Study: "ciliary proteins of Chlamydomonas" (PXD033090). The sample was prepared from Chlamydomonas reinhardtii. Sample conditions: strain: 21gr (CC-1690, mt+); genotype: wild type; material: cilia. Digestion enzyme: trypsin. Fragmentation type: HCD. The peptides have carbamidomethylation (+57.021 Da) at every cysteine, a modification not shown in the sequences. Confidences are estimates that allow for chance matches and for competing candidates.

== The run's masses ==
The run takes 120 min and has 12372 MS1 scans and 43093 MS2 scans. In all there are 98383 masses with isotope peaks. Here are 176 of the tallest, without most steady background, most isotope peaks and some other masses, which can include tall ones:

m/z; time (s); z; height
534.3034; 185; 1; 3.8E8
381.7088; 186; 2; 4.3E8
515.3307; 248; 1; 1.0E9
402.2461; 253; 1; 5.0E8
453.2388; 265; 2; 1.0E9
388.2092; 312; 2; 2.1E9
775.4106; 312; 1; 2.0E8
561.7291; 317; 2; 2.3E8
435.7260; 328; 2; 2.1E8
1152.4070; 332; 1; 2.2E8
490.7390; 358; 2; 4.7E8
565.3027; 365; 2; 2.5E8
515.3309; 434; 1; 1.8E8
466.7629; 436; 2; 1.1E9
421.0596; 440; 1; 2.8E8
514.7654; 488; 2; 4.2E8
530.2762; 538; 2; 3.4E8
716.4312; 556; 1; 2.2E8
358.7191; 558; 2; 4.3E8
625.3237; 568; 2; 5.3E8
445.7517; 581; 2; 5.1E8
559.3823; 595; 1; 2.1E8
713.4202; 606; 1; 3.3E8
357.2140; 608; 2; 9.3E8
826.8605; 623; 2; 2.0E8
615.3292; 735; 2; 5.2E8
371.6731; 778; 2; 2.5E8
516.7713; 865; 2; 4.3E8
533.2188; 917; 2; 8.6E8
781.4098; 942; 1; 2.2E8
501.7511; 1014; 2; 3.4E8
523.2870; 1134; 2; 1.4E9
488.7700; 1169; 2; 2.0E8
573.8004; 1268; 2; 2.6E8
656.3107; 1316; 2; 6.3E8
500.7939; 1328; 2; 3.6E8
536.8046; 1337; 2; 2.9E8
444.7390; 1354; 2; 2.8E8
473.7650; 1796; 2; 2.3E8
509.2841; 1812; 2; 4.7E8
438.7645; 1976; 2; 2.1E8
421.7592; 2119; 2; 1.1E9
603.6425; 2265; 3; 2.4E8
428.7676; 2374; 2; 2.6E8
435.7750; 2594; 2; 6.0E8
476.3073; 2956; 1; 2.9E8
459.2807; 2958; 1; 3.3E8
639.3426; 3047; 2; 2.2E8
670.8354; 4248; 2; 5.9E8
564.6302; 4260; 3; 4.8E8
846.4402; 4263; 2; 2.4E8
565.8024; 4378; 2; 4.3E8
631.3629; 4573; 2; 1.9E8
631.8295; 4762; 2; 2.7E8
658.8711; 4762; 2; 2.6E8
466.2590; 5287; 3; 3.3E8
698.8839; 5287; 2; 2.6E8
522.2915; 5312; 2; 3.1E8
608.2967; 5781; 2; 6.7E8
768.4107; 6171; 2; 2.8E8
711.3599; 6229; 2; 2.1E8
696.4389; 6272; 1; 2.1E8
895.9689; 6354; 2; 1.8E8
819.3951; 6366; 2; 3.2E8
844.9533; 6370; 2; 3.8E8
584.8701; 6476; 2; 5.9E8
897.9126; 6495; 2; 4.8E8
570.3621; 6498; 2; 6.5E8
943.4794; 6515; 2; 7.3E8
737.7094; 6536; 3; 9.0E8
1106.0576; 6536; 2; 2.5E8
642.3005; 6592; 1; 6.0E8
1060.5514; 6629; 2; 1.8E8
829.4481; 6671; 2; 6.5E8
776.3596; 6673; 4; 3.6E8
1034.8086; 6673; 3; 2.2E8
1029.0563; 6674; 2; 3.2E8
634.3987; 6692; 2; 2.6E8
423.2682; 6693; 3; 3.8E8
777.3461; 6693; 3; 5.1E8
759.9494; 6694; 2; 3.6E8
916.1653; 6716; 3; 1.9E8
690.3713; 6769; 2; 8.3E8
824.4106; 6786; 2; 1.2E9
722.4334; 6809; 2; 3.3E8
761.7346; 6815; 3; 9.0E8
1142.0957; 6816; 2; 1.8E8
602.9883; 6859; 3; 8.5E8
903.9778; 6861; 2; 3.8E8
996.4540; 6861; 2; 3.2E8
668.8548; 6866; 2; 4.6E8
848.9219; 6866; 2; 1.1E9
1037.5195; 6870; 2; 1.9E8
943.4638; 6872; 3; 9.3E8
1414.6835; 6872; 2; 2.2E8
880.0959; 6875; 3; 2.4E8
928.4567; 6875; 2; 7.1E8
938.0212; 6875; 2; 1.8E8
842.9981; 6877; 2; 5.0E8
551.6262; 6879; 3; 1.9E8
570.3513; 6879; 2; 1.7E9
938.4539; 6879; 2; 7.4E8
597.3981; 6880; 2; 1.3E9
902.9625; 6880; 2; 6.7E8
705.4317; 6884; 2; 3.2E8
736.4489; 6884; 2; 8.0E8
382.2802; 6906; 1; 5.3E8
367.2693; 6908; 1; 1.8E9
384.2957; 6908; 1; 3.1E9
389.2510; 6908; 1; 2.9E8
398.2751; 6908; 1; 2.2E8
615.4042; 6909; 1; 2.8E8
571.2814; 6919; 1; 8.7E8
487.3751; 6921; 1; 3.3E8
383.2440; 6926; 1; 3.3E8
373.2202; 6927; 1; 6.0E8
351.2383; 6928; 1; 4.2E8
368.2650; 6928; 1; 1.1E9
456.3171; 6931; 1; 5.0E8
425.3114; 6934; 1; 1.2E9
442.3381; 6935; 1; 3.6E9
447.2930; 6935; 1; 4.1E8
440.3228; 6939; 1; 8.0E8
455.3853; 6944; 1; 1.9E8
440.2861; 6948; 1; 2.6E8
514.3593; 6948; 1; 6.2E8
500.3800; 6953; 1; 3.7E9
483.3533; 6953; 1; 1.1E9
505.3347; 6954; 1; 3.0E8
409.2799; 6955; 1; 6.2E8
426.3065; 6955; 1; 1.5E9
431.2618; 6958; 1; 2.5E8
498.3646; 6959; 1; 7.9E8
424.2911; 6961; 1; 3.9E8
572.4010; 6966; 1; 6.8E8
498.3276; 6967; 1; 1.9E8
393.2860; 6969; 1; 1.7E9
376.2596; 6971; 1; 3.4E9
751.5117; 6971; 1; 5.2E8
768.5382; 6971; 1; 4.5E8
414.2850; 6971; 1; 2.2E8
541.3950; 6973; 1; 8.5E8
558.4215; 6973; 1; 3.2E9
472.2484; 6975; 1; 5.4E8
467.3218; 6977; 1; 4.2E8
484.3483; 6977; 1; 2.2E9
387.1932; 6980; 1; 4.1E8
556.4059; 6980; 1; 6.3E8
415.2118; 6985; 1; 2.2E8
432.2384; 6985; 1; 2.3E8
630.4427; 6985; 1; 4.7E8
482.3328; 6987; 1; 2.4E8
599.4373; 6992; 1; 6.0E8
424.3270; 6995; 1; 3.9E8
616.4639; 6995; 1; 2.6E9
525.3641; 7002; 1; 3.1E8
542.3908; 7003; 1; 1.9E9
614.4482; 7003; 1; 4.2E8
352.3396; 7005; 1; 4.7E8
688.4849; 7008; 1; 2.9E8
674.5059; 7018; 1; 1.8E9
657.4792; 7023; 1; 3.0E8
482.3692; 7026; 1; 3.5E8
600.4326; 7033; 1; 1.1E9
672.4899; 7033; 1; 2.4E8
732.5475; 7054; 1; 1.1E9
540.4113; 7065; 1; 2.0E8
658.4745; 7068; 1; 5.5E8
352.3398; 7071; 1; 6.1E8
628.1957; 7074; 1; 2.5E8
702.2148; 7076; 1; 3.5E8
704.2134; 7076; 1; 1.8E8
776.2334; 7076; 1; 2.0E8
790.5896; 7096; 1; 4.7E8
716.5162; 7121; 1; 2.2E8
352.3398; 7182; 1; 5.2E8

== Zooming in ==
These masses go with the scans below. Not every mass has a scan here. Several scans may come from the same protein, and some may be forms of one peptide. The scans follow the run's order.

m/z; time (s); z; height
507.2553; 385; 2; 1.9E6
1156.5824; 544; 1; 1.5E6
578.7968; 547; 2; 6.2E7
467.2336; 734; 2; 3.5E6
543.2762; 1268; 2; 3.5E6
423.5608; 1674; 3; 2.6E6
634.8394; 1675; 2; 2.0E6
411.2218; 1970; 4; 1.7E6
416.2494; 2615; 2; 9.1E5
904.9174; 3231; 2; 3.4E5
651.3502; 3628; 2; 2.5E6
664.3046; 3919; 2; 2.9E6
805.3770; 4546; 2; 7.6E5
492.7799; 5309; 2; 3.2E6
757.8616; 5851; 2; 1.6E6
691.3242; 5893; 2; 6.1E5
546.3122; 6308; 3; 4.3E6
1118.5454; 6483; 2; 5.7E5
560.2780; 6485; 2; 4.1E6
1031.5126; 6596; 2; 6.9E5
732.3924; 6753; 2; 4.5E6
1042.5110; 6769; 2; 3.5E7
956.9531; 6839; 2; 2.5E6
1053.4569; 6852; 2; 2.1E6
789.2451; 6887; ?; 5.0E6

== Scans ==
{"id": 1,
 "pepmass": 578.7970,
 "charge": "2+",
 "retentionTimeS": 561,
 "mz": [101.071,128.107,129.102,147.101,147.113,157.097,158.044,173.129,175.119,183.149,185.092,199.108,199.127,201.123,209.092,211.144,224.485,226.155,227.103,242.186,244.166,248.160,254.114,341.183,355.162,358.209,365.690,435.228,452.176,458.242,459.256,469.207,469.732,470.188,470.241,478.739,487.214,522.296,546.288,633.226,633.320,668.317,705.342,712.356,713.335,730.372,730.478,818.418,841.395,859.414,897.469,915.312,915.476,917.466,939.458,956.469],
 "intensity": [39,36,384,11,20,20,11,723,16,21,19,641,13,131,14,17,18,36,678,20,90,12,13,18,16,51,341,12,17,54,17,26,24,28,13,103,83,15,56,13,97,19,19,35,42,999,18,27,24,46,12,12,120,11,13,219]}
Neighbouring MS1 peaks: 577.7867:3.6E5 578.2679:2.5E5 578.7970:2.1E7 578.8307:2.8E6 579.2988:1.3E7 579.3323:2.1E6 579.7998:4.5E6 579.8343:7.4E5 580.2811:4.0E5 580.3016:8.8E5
Peptide: TVPEPSSTNPK, almost certain, 99%
From: Cilia- and flagella-associated protein 52 (CHLRE_12g489750v5, A0A2K3D260)
Peaks accounted for:
y1+ 147.11
y2+ 244.17
y3+ 358.21
y4+ 459.26
y5+ 546.29
y6+ 633.32
y7+ 730.37
y7++ 365.69
y8+ 859.41
y9+ 956.47
y9++ 478.74
b2+ 201.12
y1-H2O+ 129.10
y2-H2O+ 226.16
y3-NH3+ 341.18
y7-H2O+ 712.36
y9-H2O++ 469.73
a2+ 173.13
int(PS-CO) 157.10
int(PS) 185.09
int(PE-CO) 199.11
int(PE-H2O) 209.09
int(PE) 227.10
int(PSSTN) 487.21

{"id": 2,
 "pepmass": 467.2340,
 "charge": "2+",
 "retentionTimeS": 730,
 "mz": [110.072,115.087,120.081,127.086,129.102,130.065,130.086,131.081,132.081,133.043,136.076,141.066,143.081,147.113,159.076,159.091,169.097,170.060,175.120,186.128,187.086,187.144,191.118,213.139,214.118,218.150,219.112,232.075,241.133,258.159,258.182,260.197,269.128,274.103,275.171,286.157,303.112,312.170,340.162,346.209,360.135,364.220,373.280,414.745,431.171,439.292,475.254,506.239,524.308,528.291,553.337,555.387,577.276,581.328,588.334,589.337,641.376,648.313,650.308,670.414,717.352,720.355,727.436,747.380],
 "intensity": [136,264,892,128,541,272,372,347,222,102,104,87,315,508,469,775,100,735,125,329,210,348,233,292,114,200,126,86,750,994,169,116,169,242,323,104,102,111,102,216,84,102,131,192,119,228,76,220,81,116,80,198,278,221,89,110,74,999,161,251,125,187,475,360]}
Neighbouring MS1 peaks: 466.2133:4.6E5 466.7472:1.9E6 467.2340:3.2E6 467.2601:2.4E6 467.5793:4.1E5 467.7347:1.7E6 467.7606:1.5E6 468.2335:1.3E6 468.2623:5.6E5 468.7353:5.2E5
Peptide: WVAACAGAK, almost certain, 99%
From: AAA+ ATPase domain-containing protein (CHLRE_02g107050v5, A0A2K3E2P7)
Peaks accounted for:
y1+ 147.11
y2+ 218.15
y3+ 275.17
y4+ 346.21
y5+ 506.24
y6+ 577.28
y7+ 648.31
y8+ 747.38
b2+ 286.16
y1-H2O+ 129.10
y1-NH3+ 130.09
a2+ 258.16
int(AAC) 303.11
int(ACAG) 360.14
imm(C(cam)) 133.04
imm(W) 159.09

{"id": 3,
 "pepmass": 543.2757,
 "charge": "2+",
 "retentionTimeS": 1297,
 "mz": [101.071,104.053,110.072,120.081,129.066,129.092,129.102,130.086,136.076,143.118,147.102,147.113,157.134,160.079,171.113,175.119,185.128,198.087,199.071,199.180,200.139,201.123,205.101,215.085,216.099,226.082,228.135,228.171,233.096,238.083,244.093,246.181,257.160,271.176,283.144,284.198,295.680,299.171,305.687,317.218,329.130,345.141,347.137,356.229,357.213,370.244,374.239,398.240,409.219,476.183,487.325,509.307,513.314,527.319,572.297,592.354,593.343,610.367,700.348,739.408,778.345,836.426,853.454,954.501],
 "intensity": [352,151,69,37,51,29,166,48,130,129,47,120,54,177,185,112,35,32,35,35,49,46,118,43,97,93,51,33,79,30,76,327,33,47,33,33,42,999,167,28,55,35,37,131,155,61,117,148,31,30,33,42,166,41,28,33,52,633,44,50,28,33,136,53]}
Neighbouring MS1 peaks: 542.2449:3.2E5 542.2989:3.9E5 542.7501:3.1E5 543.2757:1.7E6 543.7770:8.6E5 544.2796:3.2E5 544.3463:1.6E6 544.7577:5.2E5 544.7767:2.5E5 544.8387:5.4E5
Peptide: MTNEPPAGLR, almost certain, 99%
From: AAA+ ATPase domain-containing protein (CHLRE_02g107050v5, A0A2K3E2P7)
Peaks accounted for:
y1+ 175.12
y5+ 513.31
y5++ 257.16
y6+ 610.37
y6++ 305.69
y7+ 739.41
y8+ 853.45
y9+ 954.50
b2+ 233.10
b3+ 347.14
b4+ 476.18
y2-NH3+ 271.18
y6-NH3+ 593.34
y8-NH3+ 836.43
b2-H2O+ 215.09
b3-H2O+ 329.13
a2+ 205.10
int(TNE) 345.14
imm(M) 104.05

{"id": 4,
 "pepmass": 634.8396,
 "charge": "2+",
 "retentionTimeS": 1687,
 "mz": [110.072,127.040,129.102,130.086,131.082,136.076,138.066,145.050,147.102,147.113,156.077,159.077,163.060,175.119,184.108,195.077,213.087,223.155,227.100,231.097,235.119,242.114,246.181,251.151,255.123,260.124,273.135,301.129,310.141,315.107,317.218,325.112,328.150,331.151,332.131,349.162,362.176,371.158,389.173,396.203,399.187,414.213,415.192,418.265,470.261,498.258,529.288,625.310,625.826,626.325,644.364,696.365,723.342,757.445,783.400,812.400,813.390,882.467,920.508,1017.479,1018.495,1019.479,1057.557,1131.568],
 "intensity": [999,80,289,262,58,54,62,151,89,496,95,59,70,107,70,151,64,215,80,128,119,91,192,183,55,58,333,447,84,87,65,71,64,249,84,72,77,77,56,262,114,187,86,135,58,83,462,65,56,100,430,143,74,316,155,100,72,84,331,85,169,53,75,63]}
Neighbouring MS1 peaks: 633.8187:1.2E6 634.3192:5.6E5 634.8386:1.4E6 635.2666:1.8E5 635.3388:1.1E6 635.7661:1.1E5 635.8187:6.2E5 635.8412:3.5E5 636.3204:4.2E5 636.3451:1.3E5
Peptide: NPHYLPETAVK, almost certain, 99%
From: AAA+ ATPase domain-containing protein (CHLRE_02g107050v5, A0A2K3E2P7)
Peaks accounted for:
y1+ 147.11
y2+ 246.18
y3+ 317.22
y4+ 418.27
y6+ 644.36
y7+ 757.45
y8+ 920.51
y9+ 1057.56
y9++ 529.29
b3+ 349.16
b5+ 625.31
y1-H2O+ 129.10
y1-NH3+ 130.09
b2-NH3+ 195.08
b3-H2O+ 331.15
a2+ 184.11
precursor-H2O++ 625.83
precursor-NH3++ 626.33
int(ET-H2O) 213.09
int(ET) 231.10
int(PH) 235.12
int(HY-CO) 273.14
int(HY) 301.13
int(PET-H2O) 310.14
int(PET) 328.15
int(PETA) 399.19
int(HYL) 414.21
int(PETAV) 498.26
imm(H) 110.07
imm(Y) 136.08

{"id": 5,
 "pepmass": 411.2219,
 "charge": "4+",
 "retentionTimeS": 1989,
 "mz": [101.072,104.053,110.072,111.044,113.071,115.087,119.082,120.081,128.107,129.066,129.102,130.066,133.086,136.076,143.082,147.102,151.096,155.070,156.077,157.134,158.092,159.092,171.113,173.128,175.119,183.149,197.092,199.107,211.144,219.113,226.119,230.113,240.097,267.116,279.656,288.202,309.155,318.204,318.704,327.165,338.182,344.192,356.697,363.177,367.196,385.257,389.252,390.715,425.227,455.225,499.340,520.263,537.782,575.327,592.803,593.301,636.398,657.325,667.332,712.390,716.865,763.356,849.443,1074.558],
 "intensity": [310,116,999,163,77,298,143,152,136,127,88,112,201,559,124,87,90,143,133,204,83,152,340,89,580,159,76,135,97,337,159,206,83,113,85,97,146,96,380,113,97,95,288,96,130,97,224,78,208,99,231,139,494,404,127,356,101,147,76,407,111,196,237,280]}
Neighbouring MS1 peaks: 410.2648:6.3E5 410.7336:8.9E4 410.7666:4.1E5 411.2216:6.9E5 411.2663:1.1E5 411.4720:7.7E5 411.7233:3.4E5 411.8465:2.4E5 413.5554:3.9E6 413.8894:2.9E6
Peptide: LPTQQPQHHWTLR, almost certain, 99%
From: AAA+ ATPase domain-containing protein (CHLRE_02g107050v5, A0A2K3E2P7)
Peaks accounted for:
y1+ 175.12
y2+ 288.20
y3+ 389.25
y4+ 575.33
y5+ 712.39
y5++ 356.70
y6+ 849.44
y6++ 425.23
y8+ 1074.56
y8++ 537.78
b2+ 211.14
y1-NH3+ 158.09
y4-NH3++ 279.66
y9-H2O++ 592.80
y9-NH3++ 593.30
y10-NH3++ 657.33
a2+ 183.15
int(PT-CO) 171.11
int(PT) 199.11
int(QP) 226.12
int(TQ) 230.11
int(PTQ-H2O) 309.16
int(PTQ) 327.17
int(PQH) 363.18
int(PTQQ) 455.23
imm(Q) 101.07
imm(H) 110.07
imm(W) 159.09

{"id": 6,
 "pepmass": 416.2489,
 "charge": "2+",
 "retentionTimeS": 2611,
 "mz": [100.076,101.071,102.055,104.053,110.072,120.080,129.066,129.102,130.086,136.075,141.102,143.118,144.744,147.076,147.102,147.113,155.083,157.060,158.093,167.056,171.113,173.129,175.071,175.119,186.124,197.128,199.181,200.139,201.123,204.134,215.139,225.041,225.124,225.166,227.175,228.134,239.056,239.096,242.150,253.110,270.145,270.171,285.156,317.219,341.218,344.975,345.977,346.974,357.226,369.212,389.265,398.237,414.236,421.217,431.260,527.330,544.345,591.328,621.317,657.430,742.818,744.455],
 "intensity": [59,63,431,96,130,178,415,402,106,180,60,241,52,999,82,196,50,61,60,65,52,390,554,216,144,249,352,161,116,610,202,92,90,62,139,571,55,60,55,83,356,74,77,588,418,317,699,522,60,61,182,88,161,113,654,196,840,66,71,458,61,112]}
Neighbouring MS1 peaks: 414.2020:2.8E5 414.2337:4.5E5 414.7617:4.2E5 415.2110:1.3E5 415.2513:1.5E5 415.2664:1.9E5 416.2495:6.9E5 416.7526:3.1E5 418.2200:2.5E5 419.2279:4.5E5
Peptide: SSLINLGK, highly likely, 90%
From: AAA+ ATPase domain-containing protein (CHLRE_02g107050v5, A0A2K3E2P7)
Peaks accounted for:
y1+ 147.11
y2+ 204.13
y3+ 317.22
y4+ 431.26
y5+ 544.35
y6+ 657.43
y7+ 744.46
b2+ 175.07
y1-H2O+ 129.10
y1-NH3+ 130.09
y2-H2O+ 186.12
y4-NH3+ 414.24
b2-H2O+ 157.06
b3-H2O+ 270.15
a2+ 147.08
int(NLG) 285.16
int(LIN) 341.22
int(INLG) 398.24

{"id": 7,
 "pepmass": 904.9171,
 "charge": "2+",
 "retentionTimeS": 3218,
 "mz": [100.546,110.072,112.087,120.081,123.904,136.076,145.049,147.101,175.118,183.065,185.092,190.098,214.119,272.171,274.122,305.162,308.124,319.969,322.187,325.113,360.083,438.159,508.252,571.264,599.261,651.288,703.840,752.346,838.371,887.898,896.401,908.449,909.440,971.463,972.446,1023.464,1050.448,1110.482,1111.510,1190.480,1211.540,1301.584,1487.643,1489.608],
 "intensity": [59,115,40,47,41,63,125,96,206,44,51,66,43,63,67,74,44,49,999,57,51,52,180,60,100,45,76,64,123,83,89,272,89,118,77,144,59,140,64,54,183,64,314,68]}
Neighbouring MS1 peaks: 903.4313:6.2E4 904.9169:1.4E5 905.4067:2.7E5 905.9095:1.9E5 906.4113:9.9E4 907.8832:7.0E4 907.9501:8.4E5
Peptide: ICESIRPDNTDADFR, almost certain, 99%
From: AAA+ ATPase domain-containing protein (CHLRE_02g107050v5, A0A2K3E2P7)
Peaks accounted for:
y1+ 175.12
y2+ 322.19
y4+ 508.25
y7+ 838.37
y9+ 1050.45
y12++ 703.84
b2+ 274.12
b8+ 971.46
b11+ 1301.58
b11++ 651.29
b13+ 1487.64
y2-NH3+ 305.16
precursor-NH3++ 896.40
imm(R-NH3) 112.09
imm(F) 120.08

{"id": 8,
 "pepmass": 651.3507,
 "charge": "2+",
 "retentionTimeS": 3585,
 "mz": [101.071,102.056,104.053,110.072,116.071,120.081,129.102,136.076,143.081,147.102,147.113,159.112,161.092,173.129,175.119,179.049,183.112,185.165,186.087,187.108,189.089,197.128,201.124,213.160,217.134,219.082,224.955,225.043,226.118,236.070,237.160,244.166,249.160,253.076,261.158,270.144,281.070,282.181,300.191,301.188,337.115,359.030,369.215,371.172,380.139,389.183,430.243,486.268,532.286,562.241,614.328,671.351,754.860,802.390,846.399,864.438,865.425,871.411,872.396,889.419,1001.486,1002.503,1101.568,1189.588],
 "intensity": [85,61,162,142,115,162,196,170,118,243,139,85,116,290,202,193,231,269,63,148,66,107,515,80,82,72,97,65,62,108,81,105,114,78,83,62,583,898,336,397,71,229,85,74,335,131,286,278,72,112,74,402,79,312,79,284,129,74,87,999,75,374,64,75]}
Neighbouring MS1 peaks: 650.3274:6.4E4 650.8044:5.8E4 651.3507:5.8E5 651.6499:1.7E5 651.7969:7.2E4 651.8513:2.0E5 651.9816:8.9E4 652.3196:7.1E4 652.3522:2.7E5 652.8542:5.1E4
Peptide: ISVISMGQGQGPK, almost certain, 99%
From: AAA+ ATPase domain-containing protein (CHLRE_02g107050v5, A0A2K3E2P7)
Peaks accounted for:
y1+ 147.11
y2+ 244.17
y3+ 301.19
y5+ 486.27
y6+ 614.33
y7+ 671.35
y8+ 802.39
y9+ 889.42
y10+ 1002.50
y11+ 1101.57
b2+ 201.12
b3+ 300.19
y1-H2O+ 129.10
y9-H2O+ 871.41
y9-NH3+ 872.40
b2-H2O+ 183.11
b3-H2O+ 282.18
a2+ 173.13
int(SV-CO) 159.11
int(VI-CO) 185.17
int(GQ) 186.09
int(SV) 187.11
int(VI) 213.16
int(SM) 219.08
int(ISMG) 389.18
imm(Q) 101.07
imm(M) 104.05

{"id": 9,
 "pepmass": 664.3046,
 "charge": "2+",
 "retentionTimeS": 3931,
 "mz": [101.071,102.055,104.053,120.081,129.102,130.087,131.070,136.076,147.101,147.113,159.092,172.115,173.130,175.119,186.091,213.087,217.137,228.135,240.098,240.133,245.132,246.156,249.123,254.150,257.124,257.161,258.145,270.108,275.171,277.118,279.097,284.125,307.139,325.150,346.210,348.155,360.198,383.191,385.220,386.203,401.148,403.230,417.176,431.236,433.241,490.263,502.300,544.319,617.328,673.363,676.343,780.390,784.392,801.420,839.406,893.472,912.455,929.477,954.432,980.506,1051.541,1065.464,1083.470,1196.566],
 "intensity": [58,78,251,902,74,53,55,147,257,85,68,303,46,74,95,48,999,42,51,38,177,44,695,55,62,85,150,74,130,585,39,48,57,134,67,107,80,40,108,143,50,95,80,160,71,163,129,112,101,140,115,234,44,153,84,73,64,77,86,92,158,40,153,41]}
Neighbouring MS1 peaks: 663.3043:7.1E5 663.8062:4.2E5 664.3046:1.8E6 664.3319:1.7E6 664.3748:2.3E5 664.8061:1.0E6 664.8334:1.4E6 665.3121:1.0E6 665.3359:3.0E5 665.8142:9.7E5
Peptide: MIEDYWGSAQK, almost certain, 99%
From: AAA+ ATPase domain-containing protein (CHLRE_02g107050v5, A0A2K3E2P7)
Peaks accounted for:
y1+ 147.11
y2+ 275.17
y3+ 346.21
y4+ 433.24
y5+ 490.26
y6+ 676.34
y7+ 839.41
y8+ 954.43
y9+ 1083.47
y10+ 1196.57
b2+ 245.13
y1-H2O+ 129.10
y1-NH3+ 130.09
y2-H2O+ 257.16
y2-NH3+ 258.15
y9-H2O+ 1065.46
a2+ 217.14
imm(Q) 101.07
imm(E) 102.06
imm(M) 104.05
imm(Y) 136.08
imm(W) 159.09
Probable second peptide in the scan: FEASIYDVQQK (2+, m/z 664.33): b2+ 277.12, b3+ 348.16, y3+ 403.23, y4+ 502.30, y5+ 617.33, y6+ 780.39, y7+ 893.47, y8+ 980.51, y9+ 1051.54

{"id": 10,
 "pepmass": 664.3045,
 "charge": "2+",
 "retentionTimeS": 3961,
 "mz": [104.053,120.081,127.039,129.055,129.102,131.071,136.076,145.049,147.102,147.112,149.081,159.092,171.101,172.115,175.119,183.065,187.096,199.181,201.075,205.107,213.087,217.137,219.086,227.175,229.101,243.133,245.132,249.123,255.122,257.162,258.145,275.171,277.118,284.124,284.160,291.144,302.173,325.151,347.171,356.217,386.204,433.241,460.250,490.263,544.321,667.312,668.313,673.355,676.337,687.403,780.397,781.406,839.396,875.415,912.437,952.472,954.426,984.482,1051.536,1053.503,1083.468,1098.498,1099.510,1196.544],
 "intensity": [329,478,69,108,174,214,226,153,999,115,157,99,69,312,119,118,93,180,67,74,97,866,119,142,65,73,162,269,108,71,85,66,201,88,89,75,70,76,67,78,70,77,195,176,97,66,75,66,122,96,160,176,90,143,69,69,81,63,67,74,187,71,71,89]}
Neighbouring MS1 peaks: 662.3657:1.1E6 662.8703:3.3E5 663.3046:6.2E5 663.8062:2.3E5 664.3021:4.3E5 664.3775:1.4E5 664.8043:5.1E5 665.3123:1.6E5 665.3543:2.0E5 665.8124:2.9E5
The same precursor as scan 9. Recurring here: that scan's y2+, y4+, y5+, y6+, y7+, y8+, y9+ and y10+.
Peptide: MIEDYWGSAQK, almost certain, 99%
From: AAA+ ATPase domain-containing protein (CHLRE_02g107050v5, A0A2K3E2P7)
Peaks accounted for:
y1+ 147.11
y2+ 275.17
y4+ 433.24
y5+ 490.26
y6+ 676.34
y7+ 839.40
y8+ 954.43
y9+ 1083.47
y10+ 1196.54
b2+ 245.13
y1-H2O+ 129.10
y2-H2O+ 257.16
y2-NH3+ 258.15
a2+ 217.14
imm(M) 104.05
imm(Y) 136.08
imm(W) 159.09

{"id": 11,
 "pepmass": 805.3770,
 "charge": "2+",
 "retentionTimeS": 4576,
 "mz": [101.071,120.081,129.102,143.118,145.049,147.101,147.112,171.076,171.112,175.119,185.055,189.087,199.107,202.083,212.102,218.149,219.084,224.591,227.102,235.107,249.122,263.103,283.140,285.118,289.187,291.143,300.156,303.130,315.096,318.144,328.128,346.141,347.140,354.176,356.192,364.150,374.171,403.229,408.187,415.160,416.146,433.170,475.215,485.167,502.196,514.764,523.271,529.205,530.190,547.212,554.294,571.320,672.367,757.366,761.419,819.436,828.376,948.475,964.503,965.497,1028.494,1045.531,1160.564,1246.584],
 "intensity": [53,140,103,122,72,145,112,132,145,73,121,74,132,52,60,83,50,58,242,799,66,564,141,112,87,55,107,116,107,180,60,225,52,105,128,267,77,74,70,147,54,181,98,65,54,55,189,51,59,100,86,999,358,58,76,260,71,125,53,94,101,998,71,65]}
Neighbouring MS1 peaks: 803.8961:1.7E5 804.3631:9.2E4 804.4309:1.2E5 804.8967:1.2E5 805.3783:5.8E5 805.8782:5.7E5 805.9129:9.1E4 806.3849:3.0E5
Peptide: DFTSNPEFTPANAAK, almost certain, 99%
From: AAA+ ATPase domain-containing protein (CHLRE_02g107050v5, A0A2K3E2P7)
Peaks accounted for:
y1+ 147.11
y2+ 218.15
y3+ 289.19
y4+ 403.23
y6+ 571.32
y7+ 672.37
y8+ 819.44
y9+ 948.48
y10+ 1045.53
y10++ 523.27
b2+ 263.10
b3+ 364.15
y1-H2O+ 129.10
y6-NH3+ 554.29
b3-H2O+ 346.14
b4-H2O+ 433.17
b5-H2O+ 547.21
a2+ 235.11
int(TS-H2O) 171.08
int(TP-CO) 171.11
int(TS) 189.09
int(TP) 199.11
int(SN) 202.08
int(NP) 212.10
int(PE) 227.10
int(FT) 249.12
int(PAN) 283.14
int(TSN-H2O) 285.12
int(TSN) 303.13
int(PANA) 354.18
int(PEF) 374.17
int(PEFT) 475.22
imm(F) 120.08

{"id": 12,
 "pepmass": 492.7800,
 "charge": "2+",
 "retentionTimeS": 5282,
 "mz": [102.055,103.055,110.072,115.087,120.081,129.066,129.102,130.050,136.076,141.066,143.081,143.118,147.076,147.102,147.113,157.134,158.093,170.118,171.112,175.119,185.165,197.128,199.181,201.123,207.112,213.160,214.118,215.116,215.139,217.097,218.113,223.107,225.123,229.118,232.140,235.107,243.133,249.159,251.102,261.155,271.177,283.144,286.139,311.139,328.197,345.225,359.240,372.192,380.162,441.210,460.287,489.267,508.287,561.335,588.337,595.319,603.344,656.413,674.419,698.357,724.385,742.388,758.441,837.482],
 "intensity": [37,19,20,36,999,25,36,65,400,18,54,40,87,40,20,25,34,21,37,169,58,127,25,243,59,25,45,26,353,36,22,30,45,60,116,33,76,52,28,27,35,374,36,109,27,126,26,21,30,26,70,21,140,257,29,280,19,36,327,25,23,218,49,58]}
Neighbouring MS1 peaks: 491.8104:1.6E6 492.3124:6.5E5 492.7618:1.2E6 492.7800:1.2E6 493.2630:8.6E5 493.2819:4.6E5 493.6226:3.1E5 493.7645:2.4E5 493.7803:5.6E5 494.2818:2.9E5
Peptide: FYITTALR, almost certain, 99%
From: AAA+ ATPase domain-containing protein (CHLRE_02g107050v5, A0A2K3E2P7)
Peaks accounted for:
y1+ 175.12
y3+ 359.24
y4+ 460.29
y5+ 561.34
y6+ 674.42
y7+ 837.48
b2+ 311.14
y1-NH3+ 158.09
y2-NH3+ 271.18
y6-H2O+ 656.41
a2+ 283.14
int(IT-H2O) 197.13
int(IT) 215.14
imm(F) 120.08
imm(Y) 136.08
Probable second peptide in the scan: ELFSYIGR (2+, m/z 492.76): y2+ 232.14, b2+ 243.13, y3+ 345.23, y4+ 508.29, y5+ 595.32, y6+ 742.39

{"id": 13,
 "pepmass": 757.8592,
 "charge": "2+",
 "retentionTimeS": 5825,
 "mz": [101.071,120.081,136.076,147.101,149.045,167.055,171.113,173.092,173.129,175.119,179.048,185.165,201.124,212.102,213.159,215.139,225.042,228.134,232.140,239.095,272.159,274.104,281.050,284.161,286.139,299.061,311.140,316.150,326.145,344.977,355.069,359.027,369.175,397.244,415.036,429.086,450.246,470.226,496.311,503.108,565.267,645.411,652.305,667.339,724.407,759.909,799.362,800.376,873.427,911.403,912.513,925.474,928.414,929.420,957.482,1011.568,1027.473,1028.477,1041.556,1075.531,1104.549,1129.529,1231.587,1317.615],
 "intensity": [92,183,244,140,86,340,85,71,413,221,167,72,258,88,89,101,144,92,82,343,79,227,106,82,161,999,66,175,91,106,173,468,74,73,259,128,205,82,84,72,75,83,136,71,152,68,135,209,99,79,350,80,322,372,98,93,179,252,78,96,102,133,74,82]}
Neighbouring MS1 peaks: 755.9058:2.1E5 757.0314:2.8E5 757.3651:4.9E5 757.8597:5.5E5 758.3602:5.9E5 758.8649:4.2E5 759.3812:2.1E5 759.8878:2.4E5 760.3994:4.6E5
Peptide: LGDTTVEFSDQFR, almost certain, 99%
From: AAA+ ATPase domain-containing protein (CHLRE_02g107050v5, A0A2K3E2P7)
Peaks accounted for:
y1+ 175.12
y3+ 450.25
y4+ 565.27
y5+ 652.31
y7+ 928.41
b2+ 171.11
b3+ 286.14
b4-H2O+ 369.18
b5-H2O+ 470.23
imm(Q) 101.07
imm(F) 120.08
y7+ M+1 929.42

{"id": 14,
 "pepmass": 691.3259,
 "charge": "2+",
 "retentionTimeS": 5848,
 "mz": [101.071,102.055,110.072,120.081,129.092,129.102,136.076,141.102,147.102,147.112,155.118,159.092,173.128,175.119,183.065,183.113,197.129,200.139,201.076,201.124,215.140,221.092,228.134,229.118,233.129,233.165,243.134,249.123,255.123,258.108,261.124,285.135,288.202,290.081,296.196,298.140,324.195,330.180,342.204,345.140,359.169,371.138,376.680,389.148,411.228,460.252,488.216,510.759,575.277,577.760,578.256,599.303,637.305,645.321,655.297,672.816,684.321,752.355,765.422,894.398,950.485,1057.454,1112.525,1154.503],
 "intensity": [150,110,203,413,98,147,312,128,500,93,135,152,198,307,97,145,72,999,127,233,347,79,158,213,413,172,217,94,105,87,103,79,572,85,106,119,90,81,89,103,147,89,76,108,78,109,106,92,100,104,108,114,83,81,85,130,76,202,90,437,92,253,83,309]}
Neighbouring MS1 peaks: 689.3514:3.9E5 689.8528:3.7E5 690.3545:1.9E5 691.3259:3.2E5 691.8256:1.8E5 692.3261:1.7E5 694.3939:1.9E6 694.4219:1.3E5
Peptide: NIPYGFDDGDLR, almost certain, 99%
From: AAA+ ATPase domain-containing protein (CHLRE_02g107050v5, A0A2K3E2P7)
Peaks accounted for:
y1+ 175.12
y2+ 288.20
y4+ 460.25
y5+ 575.28
y8+ 894.40
y9+ 1057.45
y10+ 1154.50
y10++ 577.76
b2+ 228.13
a2+ 200.14
imm(F) 120.08
imm(Y) 136.08

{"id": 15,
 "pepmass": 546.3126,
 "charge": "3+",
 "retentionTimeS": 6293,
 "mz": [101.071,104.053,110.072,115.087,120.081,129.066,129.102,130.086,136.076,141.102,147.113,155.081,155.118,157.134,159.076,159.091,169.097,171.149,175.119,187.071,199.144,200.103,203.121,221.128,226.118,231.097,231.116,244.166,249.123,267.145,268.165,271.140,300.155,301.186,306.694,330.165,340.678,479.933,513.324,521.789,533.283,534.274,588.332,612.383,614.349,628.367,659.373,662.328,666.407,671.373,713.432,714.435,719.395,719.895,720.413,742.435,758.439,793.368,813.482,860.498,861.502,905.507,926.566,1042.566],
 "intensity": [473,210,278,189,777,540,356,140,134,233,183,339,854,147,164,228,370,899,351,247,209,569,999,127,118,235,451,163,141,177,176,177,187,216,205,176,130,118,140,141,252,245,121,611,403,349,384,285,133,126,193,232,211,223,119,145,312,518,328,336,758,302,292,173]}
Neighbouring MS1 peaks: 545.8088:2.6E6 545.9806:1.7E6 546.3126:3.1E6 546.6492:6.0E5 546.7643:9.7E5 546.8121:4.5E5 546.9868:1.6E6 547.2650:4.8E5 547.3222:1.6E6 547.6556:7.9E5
Peptide: VVPAVQHFVASSLGPK with an M+1 precursor, almost certain, 99%
From: AAA+ ATPase domain-containing protein (CHLRE_02g107050v5, A0A2K3E2P7)
Peaks accounted for:
y1+ 147.11
y2+ 244.17
y3+ 301.19
y6+ 588.33
y7+ 659.37
y8+ 758.44
y9+ 905.51
y10+ 1042.57
y10++ 521.79
y14++ 719.40
y14+++ 479.93
b2+ 199.14
y1-H2O+ 129.10
y1-NH3+ 130.09
a2+ 171.15
int(VPA) 268.17
int(PAVQH) 533.28
imm(Q) 101.07
imm(H) 110.07
imm(F) 120.08
y14++ M+1 719.90

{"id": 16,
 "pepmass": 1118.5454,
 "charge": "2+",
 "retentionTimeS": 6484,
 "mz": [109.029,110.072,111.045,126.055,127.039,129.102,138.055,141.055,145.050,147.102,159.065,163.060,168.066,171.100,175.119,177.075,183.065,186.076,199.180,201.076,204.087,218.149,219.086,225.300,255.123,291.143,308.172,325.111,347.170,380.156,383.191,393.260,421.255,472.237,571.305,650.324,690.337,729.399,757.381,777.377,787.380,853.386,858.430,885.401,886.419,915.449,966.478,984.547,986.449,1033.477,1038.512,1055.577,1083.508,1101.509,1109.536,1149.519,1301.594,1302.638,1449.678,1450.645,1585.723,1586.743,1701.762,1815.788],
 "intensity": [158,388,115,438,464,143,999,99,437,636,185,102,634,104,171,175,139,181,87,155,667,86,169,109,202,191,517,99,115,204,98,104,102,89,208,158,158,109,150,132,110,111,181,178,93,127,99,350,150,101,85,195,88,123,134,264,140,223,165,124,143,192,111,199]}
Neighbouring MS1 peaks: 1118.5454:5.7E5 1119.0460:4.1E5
Peptide: LGHINDHFTYALYQ(+0.98)NICR, about even, 45% or LGHINDHFTYALYQN(+0.98)ICR, less likely, 30% or LGHINDHFTYALYQNICR with an M+1 precursor, less likely, 10%
The 1 Da shift has two readings: isotope or deamidation.
From: AAA+ ATPase domain-containing protein (CHLRE_02g107050v5, A0A2K3E2P7)
Peaks accounted for, assuming the first:
y1+ 175.12
y8+ 1038.51
y11+ 1449.68
y12+ 1586.74
y13+ 1701.76
y14+ 1815.79
y16++ 1033.48
b3+ 308.17
b4+ 421.26
b6+ 650.32
b7+ 787.38
b15-NH3++ 886.42
a4+ 393.26
precursor-H2O++ 1109.54
imm(H) 110.07

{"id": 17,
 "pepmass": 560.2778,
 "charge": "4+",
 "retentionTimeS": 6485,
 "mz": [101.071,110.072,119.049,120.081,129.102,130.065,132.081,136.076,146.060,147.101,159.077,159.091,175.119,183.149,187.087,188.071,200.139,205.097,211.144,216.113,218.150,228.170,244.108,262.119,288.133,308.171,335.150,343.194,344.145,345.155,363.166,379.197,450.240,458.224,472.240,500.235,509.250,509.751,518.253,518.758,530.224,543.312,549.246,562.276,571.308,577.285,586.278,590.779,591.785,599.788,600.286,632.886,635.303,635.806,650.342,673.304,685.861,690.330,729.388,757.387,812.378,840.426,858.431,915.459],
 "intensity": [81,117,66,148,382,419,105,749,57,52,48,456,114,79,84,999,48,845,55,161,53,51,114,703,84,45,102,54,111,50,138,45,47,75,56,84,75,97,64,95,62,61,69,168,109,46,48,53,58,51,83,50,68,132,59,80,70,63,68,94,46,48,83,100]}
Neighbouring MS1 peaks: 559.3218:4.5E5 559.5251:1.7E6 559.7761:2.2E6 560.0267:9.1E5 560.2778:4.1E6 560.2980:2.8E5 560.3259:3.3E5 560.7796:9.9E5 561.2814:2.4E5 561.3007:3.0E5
Peptide: LGHINDHFTYALYQNICR with an M+3 precursor, highly likely, 90%
From: AAA+ ATPase domain-containing protein (CHLRE_02g107050v5, A0A2K3E2P7)
Peaks accounted for:
y1+ 175.12
y2+ 335.15
y4+ 562.28
y5+ 690.33
b3+ 308.17
b9++ 518.25
b10++ 599.79
b11++ 635.30
y5-NH3+ 673.30
b9-H2O++ 509.25
b10-H2O++ 590.78
int(HFTY) 549.25
imm(Q) 101.07
imm(H) 110.07
imm(F) 120.08
imm(Y) 136.08
b9-H2O++ M+1 509.75
b9++ M+1 518.76
b10++ M+1 600.29
b11++ M+1 635.81

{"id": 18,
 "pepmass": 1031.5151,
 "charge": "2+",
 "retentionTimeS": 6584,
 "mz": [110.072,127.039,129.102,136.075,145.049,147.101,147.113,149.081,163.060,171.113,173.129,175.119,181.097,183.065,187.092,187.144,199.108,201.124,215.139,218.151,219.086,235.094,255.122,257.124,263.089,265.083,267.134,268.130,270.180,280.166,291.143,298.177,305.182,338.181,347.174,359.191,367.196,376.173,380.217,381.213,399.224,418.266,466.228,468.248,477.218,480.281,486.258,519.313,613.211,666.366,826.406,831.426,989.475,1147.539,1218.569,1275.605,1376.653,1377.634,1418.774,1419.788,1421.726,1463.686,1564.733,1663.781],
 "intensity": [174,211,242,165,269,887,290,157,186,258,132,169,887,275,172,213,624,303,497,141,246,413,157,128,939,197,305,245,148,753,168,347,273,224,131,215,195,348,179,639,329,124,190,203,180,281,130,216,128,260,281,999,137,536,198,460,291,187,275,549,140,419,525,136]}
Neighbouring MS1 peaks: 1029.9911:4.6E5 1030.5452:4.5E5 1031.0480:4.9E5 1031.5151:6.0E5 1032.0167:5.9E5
Peptide: LSPTVTSTGAGTYCFTLSAK, almost certain, 99%
From: Pherophorin-C1 protein (Q3HTK6)
Peaks accounted for:
y1+ 147.11
y2+ 218.15
y3+ 305.18
y4+ 418.27
y5+ 519.31
y7+ 826.41
y8+ 989.48
y10+ 1147.54
y12+ 1275.61
y13+ 1376.65
y14+ 1463.69
y15+ 1564.73
b2+ 201.12
b3+ 298.18
b4+ 399.22
y1-H2O+ 129.10
b3-H2O+ 280.17
b4-H2O+ 381.21
b5-H2O+ 480.28
a2+ 173.13
a3+ 270.18
int(PTVTS) 486.26
imm(Y) 136.08

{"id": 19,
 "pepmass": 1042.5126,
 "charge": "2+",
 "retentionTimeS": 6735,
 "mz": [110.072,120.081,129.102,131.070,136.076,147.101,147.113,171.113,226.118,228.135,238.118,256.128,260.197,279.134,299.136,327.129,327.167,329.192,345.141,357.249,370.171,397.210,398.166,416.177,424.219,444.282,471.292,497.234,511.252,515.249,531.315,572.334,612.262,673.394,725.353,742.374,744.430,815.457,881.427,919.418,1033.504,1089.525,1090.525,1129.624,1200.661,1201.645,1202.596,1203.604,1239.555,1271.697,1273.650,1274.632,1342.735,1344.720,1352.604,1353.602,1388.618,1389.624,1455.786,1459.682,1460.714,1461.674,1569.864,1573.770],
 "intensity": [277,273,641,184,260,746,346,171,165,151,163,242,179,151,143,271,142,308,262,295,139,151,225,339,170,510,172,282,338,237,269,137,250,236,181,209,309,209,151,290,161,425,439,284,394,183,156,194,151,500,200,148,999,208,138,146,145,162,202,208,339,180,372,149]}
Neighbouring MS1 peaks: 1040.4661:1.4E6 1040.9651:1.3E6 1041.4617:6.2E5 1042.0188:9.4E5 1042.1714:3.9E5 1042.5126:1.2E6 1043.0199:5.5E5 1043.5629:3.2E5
Peptide: KIEFNVNDACDVFSPSLK with an M+1 precursor, more likely than not, 65% or KIEFNVN(+0.98)DACDVFSPSLK, less likely, 5%
The 1 Da shift has two readings: isotope or deamidation.
From: Pherophorin-C1 protein (Q3HTK6), if the peptide is right
Peaks accounted for, assuming the first:
y1+ 147.11
y2+ 260.20
y4+ 444.28
y5+ 531.32
y12+ 1352.60
y1-H2O+ 129.10
b12-NH3+ 1388.62
precursor-NH3++ 1033.50
imm(F) 120.08
y12+ M+1 1353.60
b12-NH3+ M+1 1389.62

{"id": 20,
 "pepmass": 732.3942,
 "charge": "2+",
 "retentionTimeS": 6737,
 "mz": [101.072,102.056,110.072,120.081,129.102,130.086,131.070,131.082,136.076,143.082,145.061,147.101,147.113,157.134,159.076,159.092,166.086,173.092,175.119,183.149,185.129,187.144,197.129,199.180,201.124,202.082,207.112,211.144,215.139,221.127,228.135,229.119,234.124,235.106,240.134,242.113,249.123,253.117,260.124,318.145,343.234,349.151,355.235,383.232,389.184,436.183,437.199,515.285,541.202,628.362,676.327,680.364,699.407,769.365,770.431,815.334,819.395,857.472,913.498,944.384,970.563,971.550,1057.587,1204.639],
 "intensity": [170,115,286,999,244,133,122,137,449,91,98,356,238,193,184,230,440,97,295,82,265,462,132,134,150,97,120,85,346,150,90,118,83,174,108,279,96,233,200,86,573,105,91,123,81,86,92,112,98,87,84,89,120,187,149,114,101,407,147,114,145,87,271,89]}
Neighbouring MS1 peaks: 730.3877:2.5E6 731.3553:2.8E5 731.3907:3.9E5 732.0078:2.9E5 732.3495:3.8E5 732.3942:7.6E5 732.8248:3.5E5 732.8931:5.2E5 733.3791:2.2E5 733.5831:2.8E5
Peptide: SATFSLSAALGDPVK, almost certain, 99%
From: AAA+ ATPase domain-containing protein (CHLRE_02g107050v5, A0A2K3E2P7)
Peaks accounted for:
y1+ 147.11
y3+ 343.23
y5+ 515.29
y6+ 628.36
y7+ 699.41
y8+ 770.43
y9+ 857.47
y10+ 970.56
y11+ 1057.59
y12+ 1204.64
b2+ 159.08
b3+ 260.12
y1-H2O+ 129.10
y1-NH3+ 130.09
y14-NH3++ 680.36
b3-H2O+ 242.11
b4-H2O+ 389.18
b7-H2O+ 676.33
a2+ 131.08
imm(F) 120.08

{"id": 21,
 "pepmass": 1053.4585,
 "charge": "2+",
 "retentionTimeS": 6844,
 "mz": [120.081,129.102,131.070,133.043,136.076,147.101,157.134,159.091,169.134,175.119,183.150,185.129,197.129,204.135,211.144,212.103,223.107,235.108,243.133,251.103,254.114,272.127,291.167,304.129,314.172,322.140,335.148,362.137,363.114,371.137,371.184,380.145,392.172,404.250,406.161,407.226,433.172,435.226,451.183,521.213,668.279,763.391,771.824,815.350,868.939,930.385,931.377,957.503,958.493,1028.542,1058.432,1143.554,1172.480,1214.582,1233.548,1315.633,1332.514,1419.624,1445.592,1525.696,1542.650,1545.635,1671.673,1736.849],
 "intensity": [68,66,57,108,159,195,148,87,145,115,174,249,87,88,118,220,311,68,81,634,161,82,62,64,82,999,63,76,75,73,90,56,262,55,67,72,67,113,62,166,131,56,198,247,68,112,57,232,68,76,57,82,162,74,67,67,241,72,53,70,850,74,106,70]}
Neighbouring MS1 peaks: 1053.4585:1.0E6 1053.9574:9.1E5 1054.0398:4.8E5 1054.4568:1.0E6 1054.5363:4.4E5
Peptide: SYALEPLCNQDFFEGCR, almost certain, 99%
From: AAA+ ATPase domain-containing protein (CHLRE_02g107050v5, A0A2K3E2P7)
Peaks accounted for:
y1+ 175.12
y2+ 335.15
y3+ 392.17
y4+ 521.21
y5+ 668.28
y6+ 815.35
y7+ 930.39
y8+ 1058.43
y9+ 1172.48
y10+ 1332.51
y11+ 1445.59
y12+ 1542.65
y12++ 771.82
y13+ 1671.67
b2+ 251.10
b3+ 322.14
b4+ 435.23
b3-H2O+ 304.13
a2+ 223.11
a4+ 407.23
int(AL-CO) 157.13
int(PL-CO) 183.15
int(AL) 185.13
int(PL) 211.14
int(YA) 235.11
int(LE) 243.13
int(ALE) 314.17
imm(F) 120.08
imm(C(cam)) 133.04
imm(Y) 136.08

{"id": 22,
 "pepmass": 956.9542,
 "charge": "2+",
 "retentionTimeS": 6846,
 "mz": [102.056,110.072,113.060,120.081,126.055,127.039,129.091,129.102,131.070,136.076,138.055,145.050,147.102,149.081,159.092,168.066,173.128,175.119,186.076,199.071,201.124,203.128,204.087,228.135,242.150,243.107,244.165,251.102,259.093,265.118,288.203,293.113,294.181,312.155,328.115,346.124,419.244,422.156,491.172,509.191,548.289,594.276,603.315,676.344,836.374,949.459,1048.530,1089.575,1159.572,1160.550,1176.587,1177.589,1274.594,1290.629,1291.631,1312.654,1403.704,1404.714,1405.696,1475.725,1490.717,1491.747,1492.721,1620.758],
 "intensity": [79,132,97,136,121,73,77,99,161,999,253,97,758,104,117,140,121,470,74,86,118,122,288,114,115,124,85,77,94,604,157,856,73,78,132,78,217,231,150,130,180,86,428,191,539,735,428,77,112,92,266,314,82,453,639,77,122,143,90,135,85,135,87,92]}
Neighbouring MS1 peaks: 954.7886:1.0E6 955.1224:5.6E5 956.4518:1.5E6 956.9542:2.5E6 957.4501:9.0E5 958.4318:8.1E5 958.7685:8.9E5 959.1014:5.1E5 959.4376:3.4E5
Peptide: YEESLNQVLCQEMLR with an M+1 precursor, highly likely, 90% or YEESLN(+0.98)QVLCQEMLR, less likely, 5%
The 1 Da shift has two readings: isotope or deamidation.
From: AAA+ ATPase domain-containing protein (CHLRE_02g107050v5, A0A2K3E2P7)
Peaks accounted for, assuming the first:
y1+ 175.12
y2+ 288.20
y3+ 419.24
y4+ 548.29
y5+ 676.34
y6+ 836.37
y7+ 949.46
y8+ 1048.53
y9+ 1176.59
y10+ 1290.63
y11+ 1403.70
b2+ 293.11
b3+ 422.16
b4+ 509.19
b4-H2O+ 491.17
a2+ 265.12
int(SL-CO) 173.13
int(SL) 201.12
int(LN) 228.14
int(NQ) 243.11
int(EE) 259.09
int(EES-H2O) 328.12
int(EES) 346.12
imm(E) 102.06
imm(Y) 136.08
y9+ M+1 1177.59
y10+ M+1 1291.63
y11+ M+1 1404.71

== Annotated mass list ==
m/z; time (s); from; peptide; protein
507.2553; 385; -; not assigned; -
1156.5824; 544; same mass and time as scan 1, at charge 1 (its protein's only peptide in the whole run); TVPEPSSTNPK; Cilia- and flagella-associated protein 52 (A0A2K3D260) (rests on one peptide)
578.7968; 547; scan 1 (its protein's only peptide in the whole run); TVPEPSSTNPK; Cilia- and flagella-associated protein 52 (A0A2K3D260) (rests on one peptide)
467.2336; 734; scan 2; WVAACAGAK; AAA+ ATPase domain-containing protein (A0A2K3E2P7)
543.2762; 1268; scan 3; MTNEPPAGLR; AAA+ ATPase domain-containing protein (A0A2K3E2P7)
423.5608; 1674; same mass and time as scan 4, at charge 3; NPHYLPETAVK; AAA+ ATPase domain-containing protein (A0A2K3E2P7)
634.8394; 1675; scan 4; NPHYLPETAVK; AAA+ ATPase domain-containing protein (A0A2K3E2P7)
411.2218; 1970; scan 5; LPTQQPQHHWTLR; AAA+ ATPase domain-containing protein (A0A2K3E2P7)
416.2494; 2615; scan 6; SSLINLGK; AAA+ ATPase domain-containing protein (A0A2K3E2P7)
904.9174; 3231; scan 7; ICESIRPDNTDADFR; AAA+ ATPase domain-containing protein (A0A2K3E2P7)
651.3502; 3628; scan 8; ISVISMGQGQGPK; AAA+ ATPase domain-containing protein (A0A2K3E2P7)
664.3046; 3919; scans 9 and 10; MIEDYWGSAQK; AAA+ ATPase domain-containing protein (A0A2K3E2P7)
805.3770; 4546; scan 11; DFTSNPEFTPANAAK; AAA+ ATPase domain-containing protein (A0A2K3E2P7)
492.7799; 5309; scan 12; FYITTALR; AAA+ ATPase domain-containing protein (A0A2K3E2P7)
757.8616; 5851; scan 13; LGDTTVEFSDQFR; AAA+ ATPase domain-containing protein (A0A2K3E2P7)
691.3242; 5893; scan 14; NIPYGFDDGDLR; AAA+ ATPase domain-containing protein (A0A2K3E2P7)
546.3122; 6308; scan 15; VVPAVQHFVASSLGPK with an M+1 precursor; AAA+ ATPase domain-containing protein (A0A2K3E2P7)
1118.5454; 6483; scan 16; LGHINDHFTYALYQ(+0.98)NICR (uncertain); AAA+ ATPase domain-containing protein (A0A2K3E2P7)
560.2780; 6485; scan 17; LGHINDHFTYALYQNICR with an M+3 precursor; AAA+ ATPase domain-containing protein (A0A2K3E2P7)
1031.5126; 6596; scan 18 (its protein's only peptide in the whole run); LSPTVTSTGAGTYCFTLSAK; Pherophorin-C1 protein (Q3HTK6) (rests on one peptide)
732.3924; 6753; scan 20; SATFSLSAALGDPVK; AAA+ ATPase domain-containing protein (A0A2K3E2P7)
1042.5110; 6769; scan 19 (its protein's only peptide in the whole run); KIEFNVNDACDVFSPSLK with an M+1 precursor (uncertain); Pherophorin-C1 protein (Q3HTK6), if the peptide is right (rests on one peptide)
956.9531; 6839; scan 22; YEESLNQVLCQEMLR with an M+1 precursor; AAA+ ATPase domain-containing protein (A0A2K3E2P7)
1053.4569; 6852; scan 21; SYALEPLCNQDFFEGCR; AAA+ ATPase domain-containing protein (A0A2K3E2P7)
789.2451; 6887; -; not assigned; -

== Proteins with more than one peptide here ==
- Scans 2, 3, 4, 5, 6, 7, 8, 9, 10, 11, 12, 13, 14, 15, 16, 17, 20, 21 and 22: 17 peptides of AAA+ ATPase domain-containing protein (CHLRE_02g107050v5, A0A2K3E2P7). These scans cover residues 2860-2870, 2900-2914, 3062-3070, 3074-3088, 3195-3226, 3384-3401, 3528-3543, 3592-3604, 3637-3651, 3673-3682, 3688-3704, 3735-3746, 3936-3950, 3960-3967 and 4163-4175 of its 4185 residues.